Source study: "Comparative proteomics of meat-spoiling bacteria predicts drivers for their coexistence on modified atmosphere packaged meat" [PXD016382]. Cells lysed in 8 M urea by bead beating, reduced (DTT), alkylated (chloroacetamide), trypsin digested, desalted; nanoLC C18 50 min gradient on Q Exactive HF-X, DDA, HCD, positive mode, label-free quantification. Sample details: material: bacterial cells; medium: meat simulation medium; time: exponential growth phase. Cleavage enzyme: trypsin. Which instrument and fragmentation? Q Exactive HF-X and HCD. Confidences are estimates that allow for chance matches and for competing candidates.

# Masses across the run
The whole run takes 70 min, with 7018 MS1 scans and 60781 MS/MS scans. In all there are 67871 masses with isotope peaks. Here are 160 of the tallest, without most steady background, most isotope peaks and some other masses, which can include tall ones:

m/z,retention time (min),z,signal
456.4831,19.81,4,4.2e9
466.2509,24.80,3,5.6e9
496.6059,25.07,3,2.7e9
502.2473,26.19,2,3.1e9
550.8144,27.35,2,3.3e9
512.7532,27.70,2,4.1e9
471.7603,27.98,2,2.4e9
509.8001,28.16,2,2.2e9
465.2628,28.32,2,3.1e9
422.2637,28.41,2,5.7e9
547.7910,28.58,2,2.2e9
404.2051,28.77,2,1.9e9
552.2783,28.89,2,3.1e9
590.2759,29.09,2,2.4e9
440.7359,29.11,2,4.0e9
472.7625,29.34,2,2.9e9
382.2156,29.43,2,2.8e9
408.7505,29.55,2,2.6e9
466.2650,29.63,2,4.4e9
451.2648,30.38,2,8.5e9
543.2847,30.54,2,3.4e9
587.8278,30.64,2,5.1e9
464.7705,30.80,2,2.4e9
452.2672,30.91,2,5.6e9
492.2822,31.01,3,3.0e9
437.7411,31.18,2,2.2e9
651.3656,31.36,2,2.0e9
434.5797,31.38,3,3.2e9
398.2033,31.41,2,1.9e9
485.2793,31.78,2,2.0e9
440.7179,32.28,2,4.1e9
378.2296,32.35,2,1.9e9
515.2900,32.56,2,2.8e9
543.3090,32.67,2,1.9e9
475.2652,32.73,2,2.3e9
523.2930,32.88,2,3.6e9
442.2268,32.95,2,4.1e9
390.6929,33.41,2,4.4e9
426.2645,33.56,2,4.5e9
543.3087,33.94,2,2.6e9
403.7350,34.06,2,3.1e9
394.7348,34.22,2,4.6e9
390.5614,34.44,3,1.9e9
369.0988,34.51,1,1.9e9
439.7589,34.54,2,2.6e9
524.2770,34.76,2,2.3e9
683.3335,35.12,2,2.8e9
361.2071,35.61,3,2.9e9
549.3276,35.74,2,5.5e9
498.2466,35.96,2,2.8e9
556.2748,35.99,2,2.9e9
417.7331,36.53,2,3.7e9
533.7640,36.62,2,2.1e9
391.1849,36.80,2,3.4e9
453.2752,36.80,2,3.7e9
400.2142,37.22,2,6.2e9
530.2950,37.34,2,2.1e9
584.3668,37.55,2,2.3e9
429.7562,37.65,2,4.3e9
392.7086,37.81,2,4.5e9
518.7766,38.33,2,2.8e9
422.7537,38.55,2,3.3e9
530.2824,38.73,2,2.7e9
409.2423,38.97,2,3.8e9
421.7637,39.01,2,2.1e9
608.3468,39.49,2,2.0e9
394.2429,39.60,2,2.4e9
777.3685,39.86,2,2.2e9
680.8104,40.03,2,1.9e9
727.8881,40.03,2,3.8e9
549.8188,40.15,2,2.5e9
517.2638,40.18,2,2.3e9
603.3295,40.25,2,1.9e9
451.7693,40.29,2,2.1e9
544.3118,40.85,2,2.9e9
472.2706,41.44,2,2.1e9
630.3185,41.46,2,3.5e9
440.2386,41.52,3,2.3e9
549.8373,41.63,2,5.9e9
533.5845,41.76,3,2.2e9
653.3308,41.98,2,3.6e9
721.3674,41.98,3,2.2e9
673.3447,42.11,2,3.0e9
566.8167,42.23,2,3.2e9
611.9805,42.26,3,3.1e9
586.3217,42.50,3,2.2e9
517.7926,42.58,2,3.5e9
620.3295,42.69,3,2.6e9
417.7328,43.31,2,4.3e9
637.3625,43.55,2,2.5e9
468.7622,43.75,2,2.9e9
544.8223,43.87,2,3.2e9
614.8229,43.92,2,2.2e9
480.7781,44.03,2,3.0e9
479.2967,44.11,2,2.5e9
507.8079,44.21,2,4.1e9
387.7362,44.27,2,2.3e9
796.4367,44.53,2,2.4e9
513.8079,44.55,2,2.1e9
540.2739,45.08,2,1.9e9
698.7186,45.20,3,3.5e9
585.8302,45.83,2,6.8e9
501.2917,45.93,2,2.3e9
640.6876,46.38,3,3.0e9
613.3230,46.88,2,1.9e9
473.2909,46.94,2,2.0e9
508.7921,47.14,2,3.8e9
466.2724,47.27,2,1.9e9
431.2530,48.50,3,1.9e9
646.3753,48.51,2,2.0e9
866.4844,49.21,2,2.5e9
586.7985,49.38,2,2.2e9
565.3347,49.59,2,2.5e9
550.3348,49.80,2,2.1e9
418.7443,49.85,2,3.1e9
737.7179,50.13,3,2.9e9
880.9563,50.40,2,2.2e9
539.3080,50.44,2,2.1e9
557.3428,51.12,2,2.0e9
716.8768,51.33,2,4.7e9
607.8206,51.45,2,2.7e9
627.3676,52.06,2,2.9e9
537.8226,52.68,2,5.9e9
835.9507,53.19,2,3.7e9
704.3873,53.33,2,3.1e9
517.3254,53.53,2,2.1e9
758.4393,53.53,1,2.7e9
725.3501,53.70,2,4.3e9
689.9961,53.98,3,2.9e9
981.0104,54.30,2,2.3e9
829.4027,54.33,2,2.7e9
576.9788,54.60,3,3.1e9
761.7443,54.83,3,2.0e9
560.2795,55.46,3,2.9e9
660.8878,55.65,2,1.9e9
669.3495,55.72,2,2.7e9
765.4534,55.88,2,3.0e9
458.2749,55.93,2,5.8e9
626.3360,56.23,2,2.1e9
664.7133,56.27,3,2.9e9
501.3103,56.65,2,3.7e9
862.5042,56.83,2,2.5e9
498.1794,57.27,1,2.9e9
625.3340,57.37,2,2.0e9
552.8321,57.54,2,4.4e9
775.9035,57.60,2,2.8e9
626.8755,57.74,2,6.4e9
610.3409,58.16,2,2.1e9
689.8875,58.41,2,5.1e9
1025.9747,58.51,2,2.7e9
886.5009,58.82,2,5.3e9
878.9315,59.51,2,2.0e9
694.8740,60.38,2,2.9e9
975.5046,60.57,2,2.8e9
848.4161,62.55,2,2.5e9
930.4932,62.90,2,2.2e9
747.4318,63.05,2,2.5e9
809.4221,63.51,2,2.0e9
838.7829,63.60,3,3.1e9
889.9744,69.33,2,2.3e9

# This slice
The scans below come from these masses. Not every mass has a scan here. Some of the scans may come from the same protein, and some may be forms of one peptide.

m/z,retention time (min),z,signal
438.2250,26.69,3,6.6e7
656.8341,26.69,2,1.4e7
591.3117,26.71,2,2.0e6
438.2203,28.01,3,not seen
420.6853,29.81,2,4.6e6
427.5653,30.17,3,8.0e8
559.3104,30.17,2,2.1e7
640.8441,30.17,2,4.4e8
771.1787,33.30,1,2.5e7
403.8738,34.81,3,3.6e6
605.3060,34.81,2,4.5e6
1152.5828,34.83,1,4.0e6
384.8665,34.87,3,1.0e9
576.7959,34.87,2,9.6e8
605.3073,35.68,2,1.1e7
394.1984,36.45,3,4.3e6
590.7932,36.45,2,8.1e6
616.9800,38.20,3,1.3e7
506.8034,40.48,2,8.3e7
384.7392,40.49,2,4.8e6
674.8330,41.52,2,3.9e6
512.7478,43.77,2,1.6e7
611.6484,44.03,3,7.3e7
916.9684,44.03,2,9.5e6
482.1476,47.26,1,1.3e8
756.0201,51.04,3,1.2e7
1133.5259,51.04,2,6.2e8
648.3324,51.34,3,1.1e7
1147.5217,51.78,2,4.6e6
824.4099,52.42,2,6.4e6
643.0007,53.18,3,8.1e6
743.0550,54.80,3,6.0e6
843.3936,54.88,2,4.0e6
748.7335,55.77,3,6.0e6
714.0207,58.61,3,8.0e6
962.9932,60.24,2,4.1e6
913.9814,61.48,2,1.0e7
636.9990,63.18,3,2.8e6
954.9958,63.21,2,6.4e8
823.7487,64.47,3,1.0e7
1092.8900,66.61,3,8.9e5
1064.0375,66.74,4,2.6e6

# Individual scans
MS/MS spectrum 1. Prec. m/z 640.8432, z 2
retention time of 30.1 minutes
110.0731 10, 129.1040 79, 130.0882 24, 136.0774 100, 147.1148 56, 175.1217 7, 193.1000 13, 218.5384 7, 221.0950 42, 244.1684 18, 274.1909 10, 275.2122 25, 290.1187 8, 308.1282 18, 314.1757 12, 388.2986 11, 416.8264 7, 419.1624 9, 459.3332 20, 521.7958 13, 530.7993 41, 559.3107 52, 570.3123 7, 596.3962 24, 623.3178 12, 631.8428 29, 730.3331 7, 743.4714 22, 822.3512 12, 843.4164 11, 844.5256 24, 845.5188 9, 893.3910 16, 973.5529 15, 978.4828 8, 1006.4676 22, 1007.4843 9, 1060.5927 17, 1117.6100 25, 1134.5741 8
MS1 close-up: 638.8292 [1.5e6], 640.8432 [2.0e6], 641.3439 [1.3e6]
Matched peaks:
110.07,imm(H)
129.10,y1-H2O
130.09,y1-NH3
136.08,imm(Y)
147.11,y1
193.10,a2
221.10,b2
275.21,y2
290.12,b3-H2O
308.13,b3
388.30,y3
419.16,b4-H2O
459.33,y4
521.80,y9-H2O²⁺
530.80,y9²⁺
559.31,y10²⁺
596.40,y5
631.84,prec-H2O²⁺
743.47,y6
822.35,b7
893.39,b8
973.55,y8
978.48,a9
1006.47,b9
1060.59,y9
1117.61,y10
1134.57,b10
Proposed peptide: YGSETFHALKK
Confidence: almost certain
Protein: Enolase (eno, A0AB35G0D6)

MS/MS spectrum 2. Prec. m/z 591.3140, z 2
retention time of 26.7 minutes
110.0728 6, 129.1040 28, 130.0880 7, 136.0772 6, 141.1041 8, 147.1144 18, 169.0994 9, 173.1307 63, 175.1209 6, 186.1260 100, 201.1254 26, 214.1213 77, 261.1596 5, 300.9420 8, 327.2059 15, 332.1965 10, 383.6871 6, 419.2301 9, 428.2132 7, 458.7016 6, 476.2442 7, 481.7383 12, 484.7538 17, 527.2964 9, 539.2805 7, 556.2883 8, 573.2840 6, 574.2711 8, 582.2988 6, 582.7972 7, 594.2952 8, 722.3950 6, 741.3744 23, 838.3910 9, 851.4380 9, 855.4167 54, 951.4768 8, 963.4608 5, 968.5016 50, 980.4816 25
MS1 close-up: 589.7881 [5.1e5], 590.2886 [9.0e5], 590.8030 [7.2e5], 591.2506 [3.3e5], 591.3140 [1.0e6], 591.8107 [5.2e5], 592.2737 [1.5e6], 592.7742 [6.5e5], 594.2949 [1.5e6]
Matched peaks:
110.07,imm(H)
129.10,y1-H2O
130.09,y1-NH3
147.11,y1
186.13,a2
214.12,b2
261.16,y2
327.21,b3
332.20,y3
419.23,y4
428.21,y9²⁺
476.24,y10-NH3²⁺
484.75,y10²⁺
556.29,y5
582.80,prec-NH3²⁺
741.37,y8
838.39,y9-NH3
855.42,y9
951.48,y10-NH3
968.50,y10
Proposed peptide: NVINGGAHSANK
Confidence: almost certain
Protein: Enolase (eno, A0AB35G0D6)

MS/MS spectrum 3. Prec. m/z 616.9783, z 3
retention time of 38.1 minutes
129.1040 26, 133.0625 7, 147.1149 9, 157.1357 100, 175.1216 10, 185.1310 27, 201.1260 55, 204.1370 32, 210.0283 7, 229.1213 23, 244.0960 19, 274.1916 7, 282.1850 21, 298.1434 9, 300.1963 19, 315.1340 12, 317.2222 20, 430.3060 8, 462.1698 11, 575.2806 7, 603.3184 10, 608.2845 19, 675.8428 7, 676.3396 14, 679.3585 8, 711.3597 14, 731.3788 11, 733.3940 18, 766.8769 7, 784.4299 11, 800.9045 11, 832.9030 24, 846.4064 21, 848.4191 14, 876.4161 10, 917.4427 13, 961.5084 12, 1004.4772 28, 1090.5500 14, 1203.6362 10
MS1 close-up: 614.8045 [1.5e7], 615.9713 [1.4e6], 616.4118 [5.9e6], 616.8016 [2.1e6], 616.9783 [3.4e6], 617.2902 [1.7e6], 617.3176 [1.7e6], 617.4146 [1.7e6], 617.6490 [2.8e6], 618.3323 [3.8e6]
Matched peaks:
129.10,y1-H2O
147.11,y1
157.14,a2
185.13,b2
201.13,internal ID-CO
204.14,y2
229.12,internal ID
244.10,internal DQ
315.13,internal DQA
462.17,internal DQAM[+15.9949]
675.84,y12²⁺
679.36,y13-CH4SO²⁺
711.36,y13²⁺
733.39,y7
766.88,y14-NH3²⁺
800.90,y15-CH4SO²⁺
832.90,y15²⁺
848.42,y8
961.51,y9
1090.55,y10
1203.64,y11
Proposed peptide: AIDQAM[+15.9949]IELDGTENKGK
Confidence: almost certain
Protein: Enolase (eno, A0AB35G0D6)

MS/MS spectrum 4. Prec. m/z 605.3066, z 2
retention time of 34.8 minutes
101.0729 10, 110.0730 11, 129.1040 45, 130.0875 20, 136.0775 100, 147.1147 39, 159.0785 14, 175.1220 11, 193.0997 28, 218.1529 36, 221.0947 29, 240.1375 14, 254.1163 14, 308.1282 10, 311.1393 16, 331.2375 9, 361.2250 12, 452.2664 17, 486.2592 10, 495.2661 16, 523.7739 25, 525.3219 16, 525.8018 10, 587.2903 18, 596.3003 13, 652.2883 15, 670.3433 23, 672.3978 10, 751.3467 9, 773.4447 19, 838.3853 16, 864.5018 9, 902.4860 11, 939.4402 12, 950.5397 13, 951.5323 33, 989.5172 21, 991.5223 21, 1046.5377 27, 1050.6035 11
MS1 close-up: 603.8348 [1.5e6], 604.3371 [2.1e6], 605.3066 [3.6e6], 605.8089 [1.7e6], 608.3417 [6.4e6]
Relative to scan 1, this peptide measures about 71.07 Da lighter. The peaks in common include that scan's b2, b3 and y1. Moved by the same mass, divided by the ion's charge: that scan's y5 to 525.32 (y4 here), y6 to 672.40 (y5 here), y8 to 902.49 (y7 here), y9 to 989.52 (y8 here), y9²⁺ to 495.27 (y8²⁺ here).
Matched peaks:
110.07,imm(H)
129.10,y1-H2O
130.09,y1-NH3
136.08,imm(Y)
147.11,y1
193.10,a2
221.09,b2
308.13,b3
331.24,y3
486.26,y8-H2O²⁺
495.27,y8²⁺
523.77,y9²⁺
525.32,y4
596.30,prec-H2O²⁺
672.40,y5
773.44,y6
902.49,y7
989.52,y8
1046.54,y9
Proposed peptide: YGSETFH[+57.0215]ALK
Confidence: highly likely
Protein: Enolase (eno, A0AB35G0D6)

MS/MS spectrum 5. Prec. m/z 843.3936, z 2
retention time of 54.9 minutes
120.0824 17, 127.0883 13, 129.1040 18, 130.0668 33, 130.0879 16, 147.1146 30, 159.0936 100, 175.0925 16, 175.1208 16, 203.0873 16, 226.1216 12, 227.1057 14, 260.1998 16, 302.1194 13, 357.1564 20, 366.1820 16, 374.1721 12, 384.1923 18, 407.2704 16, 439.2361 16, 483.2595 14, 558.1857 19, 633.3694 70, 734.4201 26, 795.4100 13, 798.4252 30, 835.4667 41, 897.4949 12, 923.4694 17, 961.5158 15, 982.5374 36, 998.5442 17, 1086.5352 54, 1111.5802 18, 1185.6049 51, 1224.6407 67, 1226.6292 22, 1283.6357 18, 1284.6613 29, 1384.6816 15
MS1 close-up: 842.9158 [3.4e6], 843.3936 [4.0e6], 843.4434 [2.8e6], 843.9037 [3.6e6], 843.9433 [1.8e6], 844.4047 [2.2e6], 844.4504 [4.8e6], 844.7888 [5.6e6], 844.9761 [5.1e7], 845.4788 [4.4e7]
Matched peaks:
120.08,imm(F)
129.10,y1-H2O
130.09,y1-NH3
147.11,y1
159.09,imm(W)
227.11,internal PE
260.20,y2
302.12,b2
407.27,y3
483.26,y8-NH3²⁺
633.37,y5
734.42,y6
835.47,y7
982.54,y8
1111.58,y9
1283.64,y11
1384.68,y12
Proposed peptide: WS[+27.9949]TGDEFTTPEFIK
Confidence: more likely than not
Alternatives: [+27.9949]-WSTGDEFTTPEFIK, less likely
The peaks do not settle the modification site.
Protein: Enolase (eno, A0AB35G0D6)

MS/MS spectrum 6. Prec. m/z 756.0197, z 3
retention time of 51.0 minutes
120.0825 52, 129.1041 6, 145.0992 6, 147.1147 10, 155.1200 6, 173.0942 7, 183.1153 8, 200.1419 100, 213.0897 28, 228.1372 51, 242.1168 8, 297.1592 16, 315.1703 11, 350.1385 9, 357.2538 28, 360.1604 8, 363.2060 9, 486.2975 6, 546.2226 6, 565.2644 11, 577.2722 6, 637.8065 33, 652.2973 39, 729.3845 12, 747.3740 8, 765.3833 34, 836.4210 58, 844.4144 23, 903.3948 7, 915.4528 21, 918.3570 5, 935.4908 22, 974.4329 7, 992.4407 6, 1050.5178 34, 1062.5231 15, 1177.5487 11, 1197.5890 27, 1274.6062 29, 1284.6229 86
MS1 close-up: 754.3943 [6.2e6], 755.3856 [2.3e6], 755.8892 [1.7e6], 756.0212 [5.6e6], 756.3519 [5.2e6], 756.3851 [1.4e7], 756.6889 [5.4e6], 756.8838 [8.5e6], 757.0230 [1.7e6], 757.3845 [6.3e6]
Matched peaks:
120.08,imm(F)
129.10,y1-H2O
145.10,a2
147.11,y1
173.09,b2
242.12,b3-H2O
357.25,y3
360.16,internal PDF
486.30,y4
546.22,internal PDFAD
637.81,y11²⁺
729.38,y6
844.41,y7
903.39,b10-H2O
915.45,y8
974.43,b11-H2O
992.44,b11
1062.52,y9
1177.55,y10
1274.61,y11
Proposed peptide: ATSVGDEGGFAPDFADNEEPLK
Confidence: highly likely
Protein: Enolase (eno, A0AB35G0D6)
Likely co-fragmented peptide: NISFDVALSSDTSR [z=2] - b2 228.14, b3 315.17, y3 363.21, y5 565.26, b5 577.27, y6 652.30, b7 747.37, y7 765.38, y8 836.42, y9 935.49, y10 1050.52, y11 1197.59, y12 1284.62

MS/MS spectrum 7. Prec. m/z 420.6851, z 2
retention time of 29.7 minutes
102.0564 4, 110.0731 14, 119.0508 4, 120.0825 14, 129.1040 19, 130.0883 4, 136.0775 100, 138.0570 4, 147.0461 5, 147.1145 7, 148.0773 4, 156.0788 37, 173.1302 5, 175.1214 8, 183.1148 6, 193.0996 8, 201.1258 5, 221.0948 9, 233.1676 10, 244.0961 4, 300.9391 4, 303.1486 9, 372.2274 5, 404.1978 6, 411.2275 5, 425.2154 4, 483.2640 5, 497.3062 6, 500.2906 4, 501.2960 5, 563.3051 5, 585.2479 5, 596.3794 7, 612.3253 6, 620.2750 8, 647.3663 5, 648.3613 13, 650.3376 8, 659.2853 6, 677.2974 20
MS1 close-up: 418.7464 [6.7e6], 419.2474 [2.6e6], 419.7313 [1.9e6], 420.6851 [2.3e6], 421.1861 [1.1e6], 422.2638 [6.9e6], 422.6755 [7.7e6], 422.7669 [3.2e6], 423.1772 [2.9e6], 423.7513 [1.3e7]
Compared with scan 1, the neutral mass is about 440.32 Da lighter. Shared peaks include scan 1's b2. Moved by the same mass: that scan's y5 to 156.08 (y1 here), y6 to 303.15 (y2 here), y9 to 620.28 (y5 here), y10 to 677.30 (y6 here).
Matched peaks:
102.06,imm(E)
110.07,imm(H)
120.08,imm(F)
136.08,imm(Y)
156.08,y1
193.10,a2
221.09,b2
303.15,y2
404.20,y3
620.28,y5
659.29,y6-H2O
677.30,y6
Proposed peptide: YGSETFH
Confidence: almost certain
Protein: Enolase (eno, A0AB35G0D6)

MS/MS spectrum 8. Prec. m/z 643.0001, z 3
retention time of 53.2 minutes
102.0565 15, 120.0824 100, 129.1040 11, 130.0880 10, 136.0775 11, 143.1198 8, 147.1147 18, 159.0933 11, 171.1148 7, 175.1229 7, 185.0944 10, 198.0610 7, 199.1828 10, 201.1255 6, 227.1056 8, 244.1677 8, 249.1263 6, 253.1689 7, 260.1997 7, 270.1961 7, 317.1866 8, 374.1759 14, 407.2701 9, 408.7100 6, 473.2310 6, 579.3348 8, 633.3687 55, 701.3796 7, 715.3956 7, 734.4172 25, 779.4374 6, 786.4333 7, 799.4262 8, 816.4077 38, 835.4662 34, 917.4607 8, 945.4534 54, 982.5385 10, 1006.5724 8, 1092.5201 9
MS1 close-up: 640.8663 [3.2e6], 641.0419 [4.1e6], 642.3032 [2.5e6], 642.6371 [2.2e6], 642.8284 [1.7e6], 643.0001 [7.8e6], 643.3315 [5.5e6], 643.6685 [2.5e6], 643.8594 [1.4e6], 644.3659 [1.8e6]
Matched peaks:
102.06,imm(E)
120.08,imm(F)
129.10,y1-H2O
130.09,y1-NH3
147.11,y1
159.09,imm(W)
227.11,internal PE
249.13,internal FT
253.17,b2-NH3
260.20,y2
270.20,b2
317.19,y5²⁺
374.18,internal PEF
407.27,y3
408.71,b7²⁺
473.23,b8²⁺
633.37,y5
701.38,b6
734.42,y6
816.41,b7
835.47,y7
917.46,a8
945.45,b8
982.54,y8
1092.52,b9
Proposed peptide: LRWSTGDEFTTPEFIK
Confidence: almost certain
Protein: Enolase (eno, A0AB35G0D6)

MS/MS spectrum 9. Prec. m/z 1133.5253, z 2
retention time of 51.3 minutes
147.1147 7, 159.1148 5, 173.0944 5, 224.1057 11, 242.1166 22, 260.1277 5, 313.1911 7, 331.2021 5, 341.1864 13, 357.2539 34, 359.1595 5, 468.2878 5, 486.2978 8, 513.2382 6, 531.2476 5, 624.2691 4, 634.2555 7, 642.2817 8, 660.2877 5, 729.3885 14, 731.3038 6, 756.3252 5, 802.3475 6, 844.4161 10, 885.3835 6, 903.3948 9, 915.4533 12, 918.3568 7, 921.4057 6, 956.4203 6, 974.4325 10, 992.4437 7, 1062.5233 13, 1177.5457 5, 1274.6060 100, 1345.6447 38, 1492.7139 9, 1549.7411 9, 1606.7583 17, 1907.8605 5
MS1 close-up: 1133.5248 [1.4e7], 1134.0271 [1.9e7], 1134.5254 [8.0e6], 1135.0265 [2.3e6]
Same neutral mass as scan 6, in a different charge state and at about the same time. Recurring here: that scan's y3, y4, y6, y7, y8, y9, y10 and y11.
Matched peaks:
147.11,y1
173.09,b2
242.12,b3-H2O
260.13,b3
341.19,b4-H2O
357.25,y3
359.16,internal SVGD
468.29,y4-H2O
486.30,y4
513.24,b6-H2O
531.25,b6
642.28,b7-H2O
660.29,b7
729.39,y6
756.33,b9-H2O
844.42,y7
903.39,b10-H2O
915.45,y8
921.41,b10
974.43,b11-H2O
992.44,b11
1062.52,y9
1177.55,y10
1274.61,y11
1345.64,y12
1492.71,y13
1549.74,y14
1606.76,y15
1907.86,y18
Proposed peptide: ATSVGDEGGFAPDFADNEEPLK
Confidence: almost certain
Protein: Enolase (eno, A0AB35G0D6)

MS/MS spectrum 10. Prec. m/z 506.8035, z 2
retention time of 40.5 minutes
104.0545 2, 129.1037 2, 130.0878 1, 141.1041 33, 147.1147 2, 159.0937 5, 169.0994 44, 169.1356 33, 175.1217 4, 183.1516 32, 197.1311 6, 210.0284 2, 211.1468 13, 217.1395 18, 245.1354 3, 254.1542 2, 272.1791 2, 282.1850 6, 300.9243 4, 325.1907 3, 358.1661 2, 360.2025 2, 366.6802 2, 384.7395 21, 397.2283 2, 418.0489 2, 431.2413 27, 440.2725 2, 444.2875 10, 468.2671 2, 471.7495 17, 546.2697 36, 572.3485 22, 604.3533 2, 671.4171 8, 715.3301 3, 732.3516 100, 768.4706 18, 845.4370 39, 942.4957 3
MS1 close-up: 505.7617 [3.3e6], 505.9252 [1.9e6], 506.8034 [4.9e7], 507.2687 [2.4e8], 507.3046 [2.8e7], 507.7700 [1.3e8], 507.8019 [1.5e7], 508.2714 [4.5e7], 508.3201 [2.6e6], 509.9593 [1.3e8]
Matched peaks:
104.05,imm(M)
129.10,y1-H2O
130.09,y1-NH3
147.11,y1
217.14,a2
245.14,b2
384.74,y8²⁺
444.29,y4
572.35,y6
671.42,y7
768.47,y8
Proposed peptide: IMPVGAPTVK
Confidence: almost certain
Protein: Enolase (eno, A0AB35G0D6)

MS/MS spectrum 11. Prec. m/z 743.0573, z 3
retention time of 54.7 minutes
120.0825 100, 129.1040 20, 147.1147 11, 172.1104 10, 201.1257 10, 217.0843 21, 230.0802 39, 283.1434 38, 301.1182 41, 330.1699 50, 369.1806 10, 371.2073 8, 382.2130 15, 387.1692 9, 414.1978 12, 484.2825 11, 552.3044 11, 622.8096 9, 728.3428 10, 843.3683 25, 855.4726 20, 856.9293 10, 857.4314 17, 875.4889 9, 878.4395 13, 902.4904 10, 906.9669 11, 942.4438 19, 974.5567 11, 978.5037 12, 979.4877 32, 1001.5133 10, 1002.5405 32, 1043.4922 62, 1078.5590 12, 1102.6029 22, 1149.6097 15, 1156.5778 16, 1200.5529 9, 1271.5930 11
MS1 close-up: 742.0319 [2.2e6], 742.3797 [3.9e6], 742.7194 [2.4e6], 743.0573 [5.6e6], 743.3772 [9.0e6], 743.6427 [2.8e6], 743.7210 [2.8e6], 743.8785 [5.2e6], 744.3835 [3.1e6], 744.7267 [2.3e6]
Matched peaks:
120.08,imm(F)
129.10,y1-H2O
147.11,y1
382.21,y6-H2O²⁺
855.47,b8
878.44,y7
979.49,y8
1002.54,b9
1078.56,y9
1149.61,b10
Proposed peptide: KVQLVGDDFFVTN[-17.0265]TQYLEK
Confidence: less likely
Alternatives: KVQLVGDDFFVTNTQ[-17.0265]YLEK, less likely
The peaks do not settle the modification site.
Protein: Enolase (eno, A0AB35G0D6), if the peptide is right

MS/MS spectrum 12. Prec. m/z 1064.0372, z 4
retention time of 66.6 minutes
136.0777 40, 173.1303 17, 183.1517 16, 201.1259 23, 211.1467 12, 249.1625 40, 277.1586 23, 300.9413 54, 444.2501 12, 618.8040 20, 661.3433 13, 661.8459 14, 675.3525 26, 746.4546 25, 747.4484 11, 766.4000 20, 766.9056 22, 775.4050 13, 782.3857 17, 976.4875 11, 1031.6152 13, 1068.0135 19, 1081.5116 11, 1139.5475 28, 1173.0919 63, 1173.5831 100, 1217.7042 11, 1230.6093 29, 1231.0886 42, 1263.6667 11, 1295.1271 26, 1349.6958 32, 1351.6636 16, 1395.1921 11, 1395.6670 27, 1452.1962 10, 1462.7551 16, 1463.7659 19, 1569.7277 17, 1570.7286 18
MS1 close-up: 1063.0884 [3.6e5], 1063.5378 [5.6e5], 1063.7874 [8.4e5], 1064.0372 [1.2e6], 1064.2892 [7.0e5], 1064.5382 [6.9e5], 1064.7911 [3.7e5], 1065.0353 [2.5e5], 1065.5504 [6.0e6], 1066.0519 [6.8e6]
Matched peaks:
136.08,imm(Y)
173.13,internal IS-CO
183.15,internal PI-CO
201.13,internal IS
211.15,internal PI
249.16,a2
277.16,b2
618.80,b10²⁺
675.35,b11²⁺
746.45,y7
766.40,b13-H2O²⁺
766.91,b13-NH3²⁺
775.41,b13²⁺
782.39,y20³⁺
976.49,b8
1031.62,y10
1068.01,y18²⁺
1139.55,b9
1173.09,y20²⁺
1217.70,y11
1230.61,y21²⁺
1295.13,y22²⁺
1349.70,b11
1351.66,y23²⁺
1395.19,y24²⁺
1395.67,b23²⁺
1462.76,b12
1463.77,b12 isotope
Proposed peptide: YLEDLADRYPIISIEDPIDENEWEDWATITAELGKK selected as M+2
Confidence: highly likely
Protein: Enolase (eno, A0AB35G0D6)

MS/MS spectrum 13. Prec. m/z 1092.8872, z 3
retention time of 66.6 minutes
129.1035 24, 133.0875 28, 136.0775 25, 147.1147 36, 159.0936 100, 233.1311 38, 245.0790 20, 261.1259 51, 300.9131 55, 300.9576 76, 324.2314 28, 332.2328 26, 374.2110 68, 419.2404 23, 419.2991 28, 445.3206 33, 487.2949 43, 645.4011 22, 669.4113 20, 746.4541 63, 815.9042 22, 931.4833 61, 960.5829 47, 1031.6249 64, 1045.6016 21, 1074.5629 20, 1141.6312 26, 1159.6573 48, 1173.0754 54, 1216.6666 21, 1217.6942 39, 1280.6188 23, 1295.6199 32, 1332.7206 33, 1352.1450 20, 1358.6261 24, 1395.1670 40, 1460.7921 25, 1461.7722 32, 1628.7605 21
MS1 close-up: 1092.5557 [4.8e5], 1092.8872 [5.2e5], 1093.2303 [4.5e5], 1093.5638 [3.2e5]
Matched peaks:
129.10,y1-H2O
136.08,imm(Y)
147.11,y1
159.09,imm(W)
233.13,a2
245.08,internal ED
261.13,b2
324.23,internal PII
332.23,y3
374.21,b3
445.32,y4
487.29,b4
645.40,y6
669.41,b6-H2O
746.45,y7
815.90,y14-NH3²⁺
931.48,b8
960.58,y9
1031.62,y10
1141.63,b10
1173.08,y20²⁺
1217.69,y11
1332.72,y12
1395.17,y24²⁺
1461.77,y13
1628.76,b14
Proposed peptide: YPIISIEDPIDENEWEDWATITAELGKK selected as M+1
Confidence: almost certain
Protein: Enolase (eno, A0AB35G0D6)

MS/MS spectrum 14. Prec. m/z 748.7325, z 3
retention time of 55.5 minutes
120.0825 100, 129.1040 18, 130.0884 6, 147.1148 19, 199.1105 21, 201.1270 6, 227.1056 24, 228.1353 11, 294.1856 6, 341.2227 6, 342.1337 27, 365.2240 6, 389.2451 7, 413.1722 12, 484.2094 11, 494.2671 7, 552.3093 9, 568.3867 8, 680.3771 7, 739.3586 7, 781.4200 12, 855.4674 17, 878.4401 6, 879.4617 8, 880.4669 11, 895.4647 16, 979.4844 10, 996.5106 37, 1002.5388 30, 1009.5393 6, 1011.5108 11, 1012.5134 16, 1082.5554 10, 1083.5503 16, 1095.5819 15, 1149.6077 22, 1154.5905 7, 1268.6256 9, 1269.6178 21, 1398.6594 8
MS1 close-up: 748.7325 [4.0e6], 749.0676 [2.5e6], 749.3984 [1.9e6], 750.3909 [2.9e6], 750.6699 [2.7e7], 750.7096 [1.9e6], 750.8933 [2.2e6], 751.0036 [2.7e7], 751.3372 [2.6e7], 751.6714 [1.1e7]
Matched peaks:
120.08,imm(F)
129.10,y1-H2O
130.09,y1-NH3
147.11,y1
201.13,internal VT
228.14,internal VQ
341.22,internal VQL
389.25,y3
552.31,y4
568.39,b5
781.42,y6
855.47,b8
878.44,y7-NH3
895.46,y7
979.48,y8-NH3
996.51,y8
1002.54,b9
1095.58,y9
1149.61,b10
Proposed peptide: KVQLVGDDFFVTNTQYLEK
Confidence: almost certain
Protein: Enolase (eno, A0AB35G0D6)

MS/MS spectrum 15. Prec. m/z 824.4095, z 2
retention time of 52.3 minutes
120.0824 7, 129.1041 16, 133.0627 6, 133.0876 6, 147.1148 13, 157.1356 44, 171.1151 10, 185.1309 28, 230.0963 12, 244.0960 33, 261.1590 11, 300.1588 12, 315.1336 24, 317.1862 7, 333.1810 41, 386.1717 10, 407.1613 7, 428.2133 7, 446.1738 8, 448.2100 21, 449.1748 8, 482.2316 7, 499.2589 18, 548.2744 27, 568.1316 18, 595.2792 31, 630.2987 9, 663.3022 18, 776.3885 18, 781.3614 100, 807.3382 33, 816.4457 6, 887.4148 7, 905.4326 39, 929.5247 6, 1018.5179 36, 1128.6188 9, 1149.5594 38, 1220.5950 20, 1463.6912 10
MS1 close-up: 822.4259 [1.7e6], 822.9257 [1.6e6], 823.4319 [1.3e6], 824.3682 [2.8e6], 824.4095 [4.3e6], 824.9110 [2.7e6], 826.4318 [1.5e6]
Matched peaks:
129.10,y1-H2O
147.11,y1
157.14,a2
185.13,b2
244.10,internal DQ
261.16,y2
300.16,b3
315.13,internal DQA
446.17,internal DQAM
482.23,b5-NH3
499.26,b5
548.27,y5
630.30,b6
663.30,y6
776.39,y7
887.41,y8-H2O
905.43,y8
1018.52,y9
1149.56,y10
1220.60,y11
1463.69,y13
Proposed peptide: AIDQAMIELDGTENK
Confidence: almost certain
Protein: Enolase (eno, A0AB35G0D6)

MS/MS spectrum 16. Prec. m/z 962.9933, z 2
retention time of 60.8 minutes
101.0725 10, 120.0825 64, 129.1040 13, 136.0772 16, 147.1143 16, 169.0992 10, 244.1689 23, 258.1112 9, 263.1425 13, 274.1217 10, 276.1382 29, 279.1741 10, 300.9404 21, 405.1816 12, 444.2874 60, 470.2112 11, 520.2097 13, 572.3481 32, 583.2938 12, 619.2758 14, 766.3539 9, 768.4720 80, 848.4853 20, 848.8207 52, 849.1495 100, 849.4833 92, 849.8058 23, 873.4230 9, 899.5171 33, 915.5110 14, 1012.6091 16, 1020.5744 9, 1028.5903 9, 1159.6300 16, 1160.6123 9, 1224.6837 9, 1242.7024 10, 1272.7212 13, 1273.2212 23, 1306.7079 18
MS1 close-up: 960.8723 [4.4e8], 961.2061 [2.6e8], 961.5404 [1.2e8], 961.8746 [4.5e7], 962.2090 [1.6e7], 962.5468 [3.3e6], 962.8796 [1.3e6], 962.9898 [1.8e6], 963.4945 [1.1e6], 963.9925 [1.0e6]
Compared with scan 10, the neutral mass is about 912.38 Da heavier. Recurring here: scan 10's y1, y4, y6 and y8.
Matched peaks:
101.07,imm(Q)
120.08,imm(F)
129.10,y1-H2O
147.11,y1
405.18,internal FQE
444.29,y4
520.21,internal DFQE
572.35,y6
619.28,b5
766.35,b6
768.47,y8
915.51,y9
1028.59,y10
1159.63,y11
1242.70,y12-CH4SO
1306.71,y12
Proposed peptide: VDFQEFMIM[+15.9949]PVGAPTVK
Confidence: about even
Alternatives: VDFQEFM[+15.9949]IMPVGAPTVK, about even
The peaks do not settle the modification site.
Protein: Enolase (eno, A0AB35G0D6)

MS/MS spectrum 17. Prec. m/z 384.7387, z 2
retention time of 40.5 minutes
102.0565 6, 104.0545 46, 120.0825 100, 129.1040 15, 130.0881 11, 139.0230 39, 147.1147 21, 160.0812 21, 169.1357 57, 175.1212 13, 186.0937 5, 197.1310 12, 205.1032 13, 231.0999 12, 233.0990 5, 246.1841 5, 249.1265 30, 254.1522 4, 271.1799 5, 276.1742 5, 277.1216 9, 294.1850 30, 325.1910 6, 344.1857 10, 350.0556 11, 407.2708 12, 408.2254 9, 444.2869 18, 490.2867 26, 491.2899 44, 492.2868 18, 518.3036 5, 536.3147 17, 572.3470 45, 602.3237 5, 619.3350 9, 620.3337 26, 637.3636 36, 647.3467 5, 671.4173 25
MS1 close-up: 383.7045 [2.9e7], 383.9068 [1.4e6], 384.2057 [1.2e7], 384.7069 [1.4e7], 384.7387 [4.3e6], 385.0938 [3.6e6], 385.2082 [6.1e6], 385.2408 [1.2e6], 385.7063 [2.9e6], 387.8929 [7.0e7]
Relative to scan 10, the neutral mass is about 244.13 Da lighter. The two peak together, so the shorter may have broken off the longer in the ion source. Shared peaks include scan 10's y1, y4, y6 and y7.
Matched peaks:
129.10,y1-H2O
130.09,y1-NH3
147.11,y1
169.14,a2
197.13,b2
246.18,y2
254.15,b3
325.19,b4
444.29,y4
572.35,y6
671.42,y7
Proposed peptide: PVGAPTVK
Confidence: almost certain
Protein: Enolase (eno, A0AB35G0D6)

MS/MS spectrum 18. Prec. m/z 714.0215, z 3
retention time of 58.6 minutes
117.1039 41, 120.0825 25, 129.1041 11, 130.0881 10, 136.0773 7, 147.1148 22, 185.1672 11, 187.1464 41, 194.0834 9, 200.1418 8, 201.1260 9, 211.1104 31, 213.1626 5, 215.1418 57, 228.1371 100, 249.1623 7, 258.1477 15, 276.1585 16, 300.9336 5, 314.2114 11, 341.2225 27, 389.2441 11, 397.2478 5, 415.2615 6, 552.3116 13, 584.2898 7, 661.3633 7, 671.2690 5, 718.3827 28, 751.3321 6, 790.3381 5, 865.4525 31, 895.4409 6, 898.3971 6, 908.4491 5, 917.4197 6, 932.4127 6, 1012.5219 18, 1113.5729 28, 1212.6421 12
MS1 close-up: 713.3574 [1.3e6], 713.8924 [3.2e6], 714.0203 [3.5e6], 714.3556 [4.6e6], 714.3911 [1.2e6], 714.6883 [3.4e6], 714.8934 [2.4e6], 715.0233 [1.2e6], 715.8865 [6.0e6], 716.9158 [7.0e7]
Compared with scan 14, this peptide measures about 104.13 Da lighter. The peaks in common include scan 14's y1, y3 and y4. Moved by the same mass: scan 14's b8 to 751.33 (b7 here), b9 to 898.40 (b8 here).
Matched peaks:
120.08,imm(F)
129.10,y1-H2O
130.09,y1-NH3
136.08,imm(Y)
147.11,y1
185.17,internal LV-CO
200.14,a2
201.13,internal VT
211.11,b2-NH3
213.16,internal LV
228.14,b2
258.15,y2-H2O
276.16,y2
341.22,b3
389.24,y3
552.31,y4
751.33,b7
898.40,b8
Proposed peptide: VQLVGDDFFVTNTQYLEK with an aluminium ion in place of three protons (+23.958 Da) (unlocalised)
Confidence: highly likely
Protein: Enolase (eno, A0AB35G0D6)

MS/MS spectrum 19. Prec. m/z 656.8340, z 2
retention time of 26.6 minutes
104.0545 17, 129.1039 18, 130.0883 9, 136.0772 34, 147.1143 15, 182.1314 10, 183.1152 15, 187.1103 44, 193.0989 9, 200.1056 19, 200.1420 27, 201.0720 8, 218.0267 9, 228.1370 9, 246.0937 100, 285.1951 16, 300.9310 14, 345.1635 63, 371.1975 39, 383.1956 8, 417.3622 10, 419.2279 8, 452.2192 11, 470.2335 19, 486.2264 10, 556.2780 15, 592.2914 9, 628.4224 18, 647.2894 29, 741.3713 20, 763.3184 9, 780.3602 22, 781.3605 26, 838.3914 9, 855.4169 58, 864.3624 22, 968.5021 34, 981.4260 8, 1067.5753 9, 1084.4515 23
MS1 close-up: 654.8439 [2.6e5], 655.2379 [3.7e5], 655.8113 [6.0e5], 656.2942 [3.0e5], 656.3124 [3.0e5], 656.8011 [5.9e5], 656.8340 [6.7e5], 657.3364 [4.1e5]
Compared with scan 2, the neutral mass is about 131.04 Da heavier. The two peak together, so the shorter may have broken off the longer in the ion source. The peaks in common include scan 2's y1, y4, y8, y9 and y10. Shifted by that mass: that scan's b2 to 345.16 (b3 here).
Matched peaks:
104.05,imm(M)
129.10,y1-H2O
130.09,y1-NH3
147.11,y1
200.14,internal IN-CO
228.14,internal IN
246.09,b2
345.16,b3
419.23,y4
741.37,y8
838.39,y9-NH3
855.42,y9
968.50,y10
1067.58,y11
Proposed peptide: MNVINGGAHSANK
Confidence: almost certain
Protein: Enolase (eno, A0AB35G0D6)

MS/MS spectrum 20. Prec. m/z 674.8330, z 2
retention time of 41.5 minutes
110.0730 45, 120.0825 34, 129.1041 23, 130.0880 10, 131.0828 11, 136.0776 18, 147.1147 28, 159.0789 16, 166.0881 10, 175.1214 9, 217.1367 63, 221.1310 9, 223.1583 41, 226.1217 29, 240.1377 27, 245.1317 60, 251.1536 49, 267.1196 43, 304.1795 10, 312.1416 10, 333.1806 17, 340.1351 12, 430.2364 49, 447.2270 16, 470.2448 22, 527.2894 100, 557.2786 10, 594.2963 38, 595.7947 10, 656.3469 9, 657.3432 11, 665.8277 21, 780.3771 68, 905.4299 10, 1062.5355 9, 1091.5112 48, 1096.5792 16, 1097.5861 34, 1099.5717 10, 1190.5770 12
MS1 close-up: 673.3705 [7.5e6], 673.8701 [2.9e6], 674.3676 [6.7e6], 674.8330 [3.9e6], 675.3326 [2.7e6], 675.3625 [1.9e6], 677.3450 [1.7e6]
Matched peaks:
130.09,y1-NH3
147.11,y1
665.83,prec-H2O²⁺
905.43,y8
Proposed peptide: QAMIELDGTENK
Confidence: less likely
Protein: Enolase (eno, A0AB35G0D6), if the peptide is right

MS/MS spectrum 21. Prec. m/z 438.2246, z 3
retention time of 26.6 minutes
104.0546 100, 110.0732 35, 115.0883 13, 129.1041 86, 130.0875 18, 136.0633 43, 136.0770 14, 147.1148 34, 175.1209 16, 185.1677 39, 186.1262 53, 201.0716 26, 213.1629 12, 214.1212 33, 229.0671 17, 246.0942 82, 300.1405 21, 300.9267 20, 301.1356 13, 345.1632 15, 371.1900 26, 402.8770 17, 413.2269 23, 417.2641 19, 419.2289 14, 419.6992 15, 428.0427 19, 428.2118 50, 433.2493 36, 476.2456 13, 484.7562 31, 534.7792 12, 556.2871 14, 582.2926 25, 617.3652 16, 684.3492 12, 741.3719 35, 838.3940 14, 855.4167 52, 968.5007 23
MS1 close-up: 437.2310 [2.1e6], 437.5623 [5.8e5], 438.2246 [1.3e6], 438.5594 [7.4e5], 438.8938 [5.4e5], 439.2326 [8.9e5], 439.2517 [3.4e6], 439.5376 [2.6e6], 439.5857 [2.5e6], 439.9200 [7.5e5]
The same neutral mass as scan 19, at another charge and at about the same time. The peaks in common include that scan's b2, b3, y1, y4, y8, y9 and y10.
Matched peaks:
104.05,imm(M)
110.07,imm(H)
129.10,y1-H2O
130.09,y1-NH3
147.11,y1
185.17,internal VI-CO
186.13,internal NV-CO
213.16,internal VI
214.12,internal NV
229.07,b2-NH3
246.09,b2
345.16,b3
371.19,y8²⁺
419.23,y4
419.70,y9-NH3²⁺
428.21,y9²⁺
476.25,y10-NH3²⁺
484.76,y10²⁺
556.29,y5
684.35,y7
741.37,y8
838.39,y9-NH3
855.42,y9
968.50,y10
Proposed peptide: MNVINGGAHSANK
Confidence: almost certain
Protein: Enolase (eno, A0AB35G0D6)

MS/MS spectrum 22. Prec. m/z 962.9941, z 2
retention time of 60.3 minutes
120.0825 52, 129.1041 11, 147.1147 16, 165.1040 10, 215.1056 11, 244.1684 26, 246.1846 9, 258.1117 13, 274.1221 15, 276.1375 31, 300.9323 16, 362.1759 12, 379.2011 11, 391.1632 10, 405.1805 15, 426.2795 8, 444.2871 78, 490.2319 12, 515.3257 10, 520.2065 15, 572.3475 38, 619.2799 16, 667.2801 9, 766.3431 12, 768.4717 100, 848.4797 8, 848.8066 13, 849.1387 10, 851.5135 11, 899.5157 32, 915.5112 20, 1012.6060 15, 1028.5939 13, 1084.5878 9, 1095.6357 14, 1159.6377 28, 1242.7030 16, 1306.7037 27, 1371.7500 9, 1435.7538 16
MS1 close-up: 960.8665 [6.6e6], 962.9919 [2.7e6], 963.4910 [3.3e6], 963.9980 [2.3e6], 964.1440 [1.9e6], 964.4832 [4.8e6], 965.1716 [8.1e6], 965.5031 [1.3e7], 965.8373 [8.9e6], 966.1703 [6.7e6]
Compared with scan 10, this peptide measures about 912.38 Da heavier. The peaks in common include that scan's y1, y4, y6 and y8.
Matched peaks:
120.08,imm(F)
129.10,y1-H2O
147.11,y1
215.11,b2
246.18,y2
258.11,internal QE
276.14,internal FQ
362.18,b3
391.16,internal DFQ
405.18,internal FQE
426.28,y4-H2O
444.29,y4
490.23,b4
515.33,y5
572.35,y6
619.28,b5
766.34,b6
768.47,y8
851.51,y9-CH4SO
915.51,y9
1028.59,y10
1095.64,y11-CH4SO
1159.64,y11
1242.70,y12-CH4SO
1306.70,y12
1371.75,y13-CH4SO
1435.75,y13
Proposed peptide: VDFQEFMIM[+15.9949]PVGAPTVK
Confidence: more likely than not
Alternatives: VDFQEFM[+15.9949]IMPVGAPTVK, less likely
The peaks do not settle the modification site.
Protein: Enolase (eno, A0AB35G0D6)

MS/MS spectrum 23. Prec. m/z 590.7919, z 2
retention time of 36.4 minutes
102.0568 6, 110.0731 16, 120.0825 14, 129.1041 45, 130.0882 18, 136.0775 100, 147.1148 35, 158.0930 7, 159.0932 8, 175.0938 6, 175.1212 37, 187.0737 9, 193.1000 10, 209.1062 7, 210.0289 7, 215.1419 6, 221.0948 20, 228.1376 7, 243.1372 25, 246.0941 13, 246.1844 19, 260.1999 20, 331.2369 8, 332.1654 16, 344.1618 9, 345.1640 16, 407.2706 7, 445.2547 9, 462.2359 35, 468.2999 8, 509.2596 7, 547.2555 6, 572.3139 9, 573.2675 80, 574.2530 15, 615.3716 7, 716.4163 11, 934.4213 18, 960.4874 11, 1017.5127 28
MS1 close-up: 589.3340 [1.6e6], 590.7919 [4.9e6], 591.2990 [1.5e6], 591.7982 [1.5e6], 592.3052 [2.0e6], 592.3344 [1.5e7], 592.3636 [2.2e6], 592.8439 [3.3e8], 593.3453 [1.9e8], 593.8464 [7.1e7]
Against scan 4, this peptide measures about 29.03 Da lighter. Recurring here: scan 4's b2, y1 and y3. Shifted by that mass, divided by the ion's charge: that scan's y8 to 960.49, y9 to 1017.51, y9²⁺ to 509.26.
Matched peaks:
102.06,imm(E)
110.07,imm(H)
120.08,imm(F)
129.10,y1-H2O
130.09,y1-NH3
136.08,imm(Y)
147.11,y1
193.10,a2
209.11,internal HA
221.09,b2
260.20,y2
331.24,y3
468.30,y4
509.26,y9²⁺
615.37,y5
716.42,y6
960.49,y8
1017.51,y9
Proposed peptide: YGS[+27.9949]ETFHALK
Confidence: highly likely
Protein: Enolase (eno, A0AB35G0D6)

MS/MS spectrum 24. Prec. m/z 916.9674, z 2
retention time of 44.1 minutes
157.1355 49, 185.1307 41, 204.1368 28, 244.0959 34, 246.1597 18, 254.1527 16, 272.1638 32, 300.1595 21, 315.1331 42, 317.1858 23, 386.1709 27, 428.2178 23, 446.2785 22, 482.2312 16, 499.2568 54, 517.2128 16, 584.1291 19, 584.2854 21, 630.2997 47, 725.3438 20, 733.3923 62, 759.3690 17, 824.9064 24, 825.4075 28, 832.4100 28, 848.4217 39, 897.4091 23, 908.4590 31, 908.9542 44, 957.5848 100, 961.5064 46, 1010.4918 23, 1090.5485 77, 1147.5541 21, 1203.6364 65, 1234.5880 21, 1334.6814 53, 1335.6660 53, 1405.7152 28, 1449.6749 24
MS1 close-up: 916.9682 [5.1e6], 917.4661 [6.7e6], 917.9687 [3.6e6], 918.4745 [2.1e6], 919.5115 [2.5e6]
Against scan 3, this peptide measures about 15.99 Da lighter. The peaks in common include that scan's b2, y2, y7, y8, y9, y10 and y11. Shifted by that mass, divided by the ion's charge: that scan's y15²⁺ to 824.91.
Matched peaks:
157.14,a2
185.13,b2
204.14,y2
244.10,internal DQ
272.16,a3
300.16,b3
315.13,internal DQA
428.22,b4
446.28,y4
482.23,b5-NH3
499.26,b5
630.30,b6
733.39,y7
824.91,y15²⁺
825.41,y15²⁺ isotope
848.42,y8
908.46,prec-NH3²⁺
908.95,prec-NH3²⁺ isotope
961.51,y9
1090.55,y10
1203.64,y11
1334.68,y12
1405.72,y13
Proposed peptide: AIDQAMIELDGTENKGK
Confidence: almost certain
Protein: Enolase (eno, A0AB35G0D6)
Likely co-fragmented peptide: GITINTSHIEYETEAR [z=2] - y2 246.16, y7 897.41, y8 1010.49, y9 1147.55, y10 1234.59, y12 1449.67

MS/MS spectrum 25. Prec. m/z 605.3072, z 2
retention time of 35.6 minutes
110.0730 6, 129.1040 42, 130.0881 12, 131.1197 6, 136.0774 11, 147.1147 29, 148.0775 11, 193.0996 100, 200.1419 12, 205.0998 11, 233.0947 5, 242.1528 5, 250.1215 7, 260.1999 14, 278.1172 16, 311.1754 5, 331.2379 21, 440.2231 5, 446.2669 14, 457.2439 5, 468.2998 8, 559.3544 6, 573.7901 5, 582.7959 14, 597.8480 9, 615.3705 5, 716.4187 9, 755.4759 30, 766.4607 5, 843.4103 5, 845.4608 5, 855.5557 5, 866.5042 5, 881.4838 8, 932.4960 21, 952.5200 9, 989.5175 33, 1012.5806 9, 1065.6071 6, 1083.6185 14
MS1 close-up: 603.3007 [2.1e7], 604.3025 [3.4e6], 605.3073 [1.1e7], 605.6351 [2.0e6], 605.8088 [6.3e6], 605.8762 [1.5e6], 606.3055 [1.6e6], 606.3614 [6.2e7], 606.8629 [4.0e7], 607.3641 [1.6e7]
Compared with scan 23, this peptide measures about 29.03 Da heavier. Shared peaks include scan 23's y1, y2, y3, y4, y5 and y6. Moved by the same mass: scan 23's y8 to 989.52 (y9 here).
Matched peaks:
110.07,imm(H)
129.10,y1-H2O
130.09,y1-NH3
136.08,imm(Y)
147.11,y1
193.10,a1
250.12,a2
260.20,y2
278.12,b2
331.24,y3
468.30,y4
615.37,y5
716.42,y6
845.46,y7
932.50,y8
989.52,y9
Proposed peptide: [+57.0215]-YGSETFHALK
Confidence: highly likely
Protein: Enolase (eno, A0AB35G0D6)

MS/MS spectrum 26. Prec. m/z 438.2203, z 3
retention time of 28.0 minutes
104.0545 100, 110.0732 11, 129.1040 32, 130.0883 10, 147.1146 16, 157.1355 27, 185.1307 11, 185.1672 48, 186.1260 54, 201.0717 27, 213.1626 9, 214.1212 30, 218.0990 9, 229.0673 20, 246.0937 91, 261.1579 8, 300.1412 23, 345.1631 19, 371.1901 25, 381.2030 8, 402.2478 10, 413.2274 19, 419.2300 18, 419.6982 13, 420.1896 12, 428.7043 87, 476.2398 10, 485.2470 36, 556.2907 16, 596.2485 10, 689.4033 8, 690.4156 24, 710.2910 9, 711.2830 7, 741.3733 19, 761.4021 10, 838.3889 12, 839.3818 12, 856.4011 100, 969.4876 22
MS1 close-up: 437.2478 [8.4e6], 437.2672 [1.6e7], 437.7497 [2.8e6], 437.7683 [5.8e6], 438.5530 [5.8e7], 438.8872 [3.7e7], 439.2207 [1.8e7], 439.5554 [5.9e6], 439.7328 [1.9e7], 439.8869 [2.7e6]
Same precursor as scan 21. Shared peaks include scan 21's b2, b3, y1, y4, y5, y8 and y8²⁺.
Matched peaks:
104.05,imm(M)
110.07,imm(H)
129.10,y1-H2O
130.09,y1-NH3
147.11,y1
218.10,a2
229.07,b2-NH3
246.09,b2
261.16,y2
345.16,b3
371.19,y8²⁺
419.23,y4
419.70,y9-NH3²⁺
476.24,y10-NH3²⁺
556.29,y5
741.37,y8
838.39,y9-NH3
Proposed peptide: MNVINGGAHSANK
Confidence: highly likely
Protein: Enolase (eno, A0AB35G0D6)

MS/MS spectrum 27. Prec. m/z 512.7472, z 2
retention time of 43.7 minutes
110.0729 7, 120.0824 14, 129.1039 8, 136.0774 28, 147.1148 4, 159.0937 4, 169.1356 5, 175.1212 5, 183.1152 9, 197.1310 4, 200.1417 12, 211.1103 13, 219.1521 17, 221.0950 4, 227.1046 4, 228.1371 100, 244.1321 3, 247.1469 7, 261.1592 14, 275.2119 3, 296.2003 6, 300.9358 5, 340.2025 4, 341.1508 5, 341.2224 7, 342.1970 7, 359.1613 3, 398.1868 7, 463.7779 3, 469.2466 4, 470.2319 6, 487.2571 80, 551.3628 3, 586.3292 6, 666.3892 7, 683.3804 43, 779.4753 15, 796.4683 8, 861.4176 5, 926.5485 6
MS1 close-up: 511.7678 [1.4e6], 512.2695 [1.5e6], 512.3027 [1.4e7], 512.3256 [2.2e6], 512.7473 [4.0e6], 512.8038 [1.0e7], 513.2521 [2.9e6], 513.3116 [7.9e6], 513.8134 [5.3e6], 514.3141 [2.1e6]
Against scan 7, this peptide measures about 184.12 Da heavier. Shared peaks include that scan's b2. Shifted by that mass: scan 7's y1 to 340.20 (y3 here), y6 to 861.42 (y8 here).
Matched peaks:
110.07,imm(H)
120.08,imm(F)
136.08,imm(Y)
221.10,b2
244.13,y4²⁺
340.20,y3
487.26,y4
861.42,y8
Proposed peptide: YGSETFHAL
Confidence: highly likely
Protein: Enolase (eno, A0AB35G0D6)

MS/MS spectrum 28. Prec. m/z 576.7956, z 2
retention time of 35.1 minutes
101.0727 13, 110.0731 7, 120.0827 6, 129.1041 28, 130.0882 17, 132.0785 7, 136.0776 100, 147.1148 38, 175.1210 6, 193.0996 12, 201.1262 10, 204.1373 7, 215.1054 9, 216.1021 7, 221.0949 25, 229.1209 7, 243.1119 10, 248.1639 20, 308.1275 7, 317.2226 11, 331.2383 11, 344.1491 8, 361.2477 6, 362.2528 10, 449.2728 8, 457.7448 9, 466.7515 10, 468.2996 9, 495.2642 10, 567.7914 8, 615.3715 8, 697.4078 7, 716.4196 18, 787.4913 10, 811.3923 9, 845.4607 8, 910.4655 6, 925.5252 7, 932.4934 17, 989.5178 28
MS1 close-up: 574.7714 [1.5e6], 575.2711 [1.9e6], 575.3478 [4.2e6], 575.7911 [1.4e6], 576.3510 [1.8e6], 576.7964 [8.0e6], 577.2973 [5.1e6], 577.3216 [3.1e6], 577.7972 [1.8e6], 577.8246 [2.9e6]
Relative to scan 23, this peptide measures about 27.99 Da lighter. Shared peaks include that scan's b2, y1, y3, y4, y5 and y6. Shifted by that mass, divided by the ion's charge: scan 23's y8 to 932.49, y9 to 989.52, y9²⁺ to 495.26.
Matched peaks:
110.07,imm(H)
120.08,imm(F)
129.10,y1-H2O
130.09,y1-NH3
136.08,imm(Y)
147.11,y1
193.10,a2
221.09,b2
308.13,b3
331.24,y3
457.74,y8-H2O²⁺
466.75,y8²⁺
468.30,y4
495.26,y9²⁺
567.79,prec-H2O²⁺
615.37,y5
716.42,y6
845.46,y7
932.49,y8
989.52,y9
Proposed peptide: YGSETFHALK
Confidence: almost certain
Protein: Enolase (eno, A0AB35G0D6)

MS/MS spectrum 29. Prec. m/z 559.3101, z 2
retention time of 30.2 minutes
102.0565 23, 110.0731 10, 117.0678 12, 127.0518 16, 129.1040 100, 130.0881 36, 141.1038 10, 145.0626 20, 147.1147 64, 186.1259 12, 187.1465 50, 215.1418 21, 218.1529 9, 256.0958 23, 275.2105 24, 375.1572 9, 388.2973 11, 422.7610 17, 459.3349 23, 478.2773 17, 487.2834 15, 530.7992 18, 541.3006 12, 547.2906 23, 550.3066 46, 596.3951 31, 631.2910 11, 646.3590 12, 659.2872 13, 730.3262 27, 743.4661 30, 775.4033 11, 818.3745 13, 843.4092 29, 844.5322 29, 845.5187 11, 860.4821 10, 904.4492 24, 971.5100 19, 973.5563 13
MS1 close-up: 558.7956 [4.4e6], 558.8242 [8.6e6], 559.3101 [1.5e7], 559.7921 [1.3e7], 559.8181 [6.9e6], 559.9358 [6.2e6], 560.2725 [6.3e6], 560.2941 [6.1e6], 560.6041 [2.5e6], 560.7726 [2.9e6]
Relative to scan 1, this peptide measures about 163.07 Da lighter. The two peak together, so the shorter may have broken off the longer in the ion source. Shared peaks include that scan's y1, y2, y3, y4, y5, y6, y8 and y9²⁺. Moved by the same mass: scan 1's b3 to 145.06 (b2 here), b7 to 659.29 (b6 here), b8 to 730.33 (b7 here), b9 to 843.41 (b8 here), b10 to 971.51 (b9 here).
Matched peaks:
102.06,imm(E)
110.07,imm(H)
117.07,a2
127.05,b2-H2O
129.10,y1-H2O
130.09,y1-NH3
145.06,b2
147.11,y1
256.10,b3-H2O
275.21,y2
375.16,b4
388.30,y3
422.76,y7²⁺
459.33,y4
478.28,y8-H2O²⁺
487.28,y8²⁺
530.80,y9²⁺
550.31,prec-H2O²⁺
596.40,y5
631.29,a6
659.29,b6
730.33,b7
743.47,y6
843.41,b8
971.51,b9
973.56,y8
Proposed peptide: GSETFHALKK
Confidence: almost certain
Protein: Enolase (eno, A0AB35G0D6)

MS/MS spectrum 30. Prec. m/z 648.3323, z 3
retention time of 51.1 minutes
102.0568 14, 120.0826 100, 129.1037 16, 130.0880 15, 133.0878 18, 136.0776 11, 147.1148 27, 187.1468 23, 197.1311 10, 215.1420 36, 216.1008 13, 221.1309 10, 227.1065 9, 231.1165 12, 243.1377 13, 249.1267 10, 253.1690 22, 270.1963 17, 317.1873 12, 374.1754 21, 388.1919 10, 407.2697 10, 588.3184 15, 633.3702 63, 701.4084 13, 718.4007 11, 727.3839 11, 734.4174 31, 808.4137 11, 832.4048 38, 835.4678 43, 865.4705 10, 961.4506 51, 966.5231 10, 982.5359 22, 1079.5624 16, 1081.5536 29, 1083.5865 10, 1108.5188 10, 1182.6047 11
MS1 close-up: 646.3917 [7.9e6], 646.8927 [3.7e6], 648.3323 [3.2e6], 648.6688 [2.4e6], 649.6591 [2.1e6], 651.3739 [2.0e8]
Relative to scan 8, the neutral mass is about 16.00 Da heavier. Recurring here: that scan's b2, y1, y3, y5, y5²⁺, y6, y7 and y8. Shifted by that mass: that scan's b7 to 832.40, b8 to 961.45, b9 to 1108.52.
Matched peaks:
102.06,imm(E)
120.08,imm(F)
129.10,y1-H2O
130.09,y1-NH3
147.11,y1
221.13,internal FT-CO
227.11,internal PE
231.12,internal FT-H2O
249.13,internal FT
253.17,b2-NH3
270.20,b2
317.19,y5²⁺
374.18,internal PEF
407.27,y3
633.37,y5
734.42,y6
832.40,b7
835.47,y7
961.45,b8
982.54,y8
1108.52,b9
Proposed peptide: LRW[+15.9949]STGDEFTTPEFIK
Confidence: more likely than not
Protein: Enolase (eno, A0AB35G0D6), if the peptide is right

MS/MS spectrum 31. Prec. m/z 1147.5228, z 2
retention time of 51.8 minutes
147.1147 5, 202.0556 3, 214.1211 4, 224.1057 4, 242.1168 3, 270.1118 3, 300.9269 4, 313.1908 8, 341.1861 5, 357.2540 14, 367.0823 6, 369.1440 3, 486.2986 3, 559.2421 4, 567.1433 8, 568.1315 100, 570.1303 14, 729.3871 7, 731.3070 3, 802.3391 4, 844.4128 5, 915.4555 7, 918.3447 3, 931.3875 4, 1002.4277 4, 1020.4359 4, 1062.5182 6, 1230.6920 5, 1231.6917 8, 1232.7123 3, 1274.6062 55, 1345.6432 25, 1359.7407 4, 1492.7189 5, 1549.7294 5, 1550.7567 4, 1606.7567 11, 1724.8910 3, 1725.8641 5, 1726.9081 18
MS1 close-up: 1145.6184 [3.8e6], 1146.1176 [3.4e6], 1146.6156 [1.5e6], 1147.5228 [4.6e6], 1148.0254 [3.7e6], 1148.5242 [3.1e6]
Matched peaks:
147.11,y1
270.11,b3-H2O
357.25,y3
486.30,y4
559.24,b6
729.39,y6
844.41,y7
915.46,y8
931.39,b10-H2O
1002.43,b11-H2O
1020.44,b11
1062.52,y9
1274.61,y11
1345.64,y12
1492.72,y13
1549.73,y14
1606.76,y15
Proposed peptide: ATS[+27.9949]VGDEGGFAPDFADNEEPLK
Confidence: about even
Alternatives: AT[+27.9949]SVGDEGGFAPDFADNEEPLK, less likely; [+27.9949]-ATSVGDEGGFAPDFADNEEPLK, less likely
The peaks do not settle the modification site.
Protein: Enolase (eno, A0AB35G0D6), if the peptide is right

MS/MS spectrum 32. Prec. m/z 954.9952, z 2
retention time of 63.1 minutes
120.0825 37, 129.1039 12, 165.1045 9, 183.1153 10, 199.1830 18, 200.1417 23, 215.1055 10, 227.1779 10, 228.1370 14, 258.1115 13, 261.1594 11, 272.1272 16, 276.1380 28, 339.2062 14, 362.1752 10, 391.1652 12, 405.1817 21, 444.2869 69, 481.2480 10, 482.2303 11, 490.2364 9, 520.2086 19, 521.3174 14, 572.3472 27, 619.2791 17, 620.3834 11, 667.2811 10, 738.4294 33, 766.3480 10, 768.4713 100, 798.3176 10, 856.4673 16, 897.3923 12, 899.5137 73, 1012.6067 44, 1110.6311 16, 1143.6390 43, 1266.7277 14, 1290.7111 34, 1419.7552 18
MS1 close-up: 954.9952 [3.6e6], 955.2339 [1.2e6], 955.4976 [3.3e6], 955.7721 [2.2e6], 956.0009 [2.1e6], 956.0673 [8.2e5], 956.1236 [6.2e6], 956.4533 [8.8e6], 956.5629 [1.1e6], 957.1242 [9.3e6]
Against scan 10, the neutral mass is about 896.38 Da heavier. Recurring here: scan 10's y4, y6 and y8.
Matched peaks:
120.08,imm(F)
129.10,y1-H2O
215.11,b2
228.14,internal VGA
258.11,internal QE
276.14,internal FQ
362.18,b3
391.17,internal DFQ
405.18,internal FQE
444.29,y4
490.24,b4
520.21,internal DFQE
572.35,y6
619.28,b5
766.35,b6
768.47,y8
897.39,b7
899.51,y9
1012.61,y10
1143.64,y11
1290.71,y12
1419.76,y13
Proposed peptide: VDFQEFMIMPVGAPTVK
Confidence: almost certain
Protein: Enolase (eno, A0AB35G0D6)

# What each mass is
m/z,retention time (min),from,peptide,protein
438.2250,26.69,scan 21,MNVINGGAHSANK,eno
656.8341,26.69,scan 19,MNVINGGAHSANK,eno
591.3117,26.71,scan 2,NVINGGAHSANK,eno
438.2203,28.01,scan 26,MNVINGGAHSANK,eno
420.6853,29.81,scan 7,YGSETFH,eno
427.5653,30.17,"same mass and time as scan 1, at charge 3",YGSETFHALKK,eno
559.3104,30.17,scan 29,GSETFHALKK,eno
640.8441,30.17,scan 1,YGSETFHALKK,eno
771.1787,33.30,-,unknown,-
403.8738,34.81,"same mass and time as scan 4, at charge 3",YGSETFH[+57.0215]ALK,eno
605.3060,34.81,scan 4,YGSETFH[+57.0215]ALK,eno
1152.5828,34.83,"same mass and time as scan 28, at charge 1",YGSETFHALK,eno
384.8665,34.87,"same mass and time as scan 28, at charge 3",YGSETFHALK,eno
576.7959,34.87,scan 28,YGSETFHALK,eno
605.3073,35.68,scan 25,[+57.0215]-YGSETFHALK,eno
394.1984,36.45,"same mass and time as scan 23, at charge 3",YGS[+27.9949]ETFHALK,eno
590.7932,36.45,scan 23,YGS[+27.9949]ETFHALK,eno
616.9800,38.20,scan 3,AIDQAM[+15.9949]IELDGTENKGK,eno
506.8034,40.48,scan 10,IMPVGAPTVK,eno
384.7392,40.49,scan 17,PVGAPTVK,eno
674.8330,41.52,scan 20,QAMIELDGTENK (only a guess),"eno, if the peptide is right"
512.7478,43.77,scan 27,YGSETFHAL,eno
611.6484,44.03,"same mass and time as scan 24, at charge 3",AIDQAMIELDGTENKGK,eno
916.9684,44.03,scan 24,AIDQAMIELDGTENKGK,eno
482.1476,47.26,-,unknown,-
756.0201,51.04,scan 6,ATSVGDEGGFAPDFADNEEPLK,eno
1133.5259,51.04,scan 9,ATSVGDEGGFAPDFADNEEPLK,eno
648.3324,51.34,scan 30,LRW[+15.9949]STGDEFTTPEFIK (uncertain),"eno, if the peptide is right"
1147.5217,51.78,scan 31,ATS[+27.9949]VGDEGGFAPDFADNEEPLK (only a guess),"eno, if the peptide is right"
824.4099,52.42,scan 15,AIDQAMIELDGTENK,eno
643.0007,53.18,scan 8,LRWSTGDEFTTPEFIK,eno
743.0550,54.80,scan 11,KVQLVGDDFFVTN[-17.0265]TQYLEK (only a guess),"eno, if the peptide is right"
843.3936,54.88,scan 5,WS[+27.9949]TGDEFTTPEFIK (site uncertain),eno
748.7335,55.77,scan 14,KVQLVGDDFFVTNTQYLEK,eno
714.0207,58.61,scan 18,"VQLVGDDFFVTNTQYLEK plus an aluminium ion in place of three protons (+23.958 Da), site not determined",eno
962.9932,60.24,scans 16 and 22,VDFQEFMIM[+15.9949]PVGAPTVK (site uncertain),eno
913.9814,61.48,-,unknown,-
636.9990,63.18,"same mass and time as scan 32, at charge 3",VDFQEFMIMPVGAPTVK,eno
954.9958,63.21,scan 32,VDFQEFMIMPVGAPTVK,eno
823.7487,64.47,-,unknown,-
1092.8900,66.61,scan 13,YPIISIEDPIDENEWEDWATITAELGKK selected as M+1,eno
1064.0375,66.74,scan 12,YLEDLADRYPIISIEDPIDENEWEDWATITAELGKK selected as M+2,eno

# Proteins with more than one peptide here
- Scans 1, 2, 3, 4, 5, 6, 7, 8, 9, 10, 12, 13, 14, 15, 16, 17, 18, 19, 21, 22, 23, 24, 25, 26, 27, 28, 29 and 32: 19 peptides of Enolase (eno, A0AB35G0D6). These scans cover residues 90-106, 148-177, 182-192, 200-221 and 259-328 of its 441 residues. Scans 11, 20, 30 and 31 may belong here too.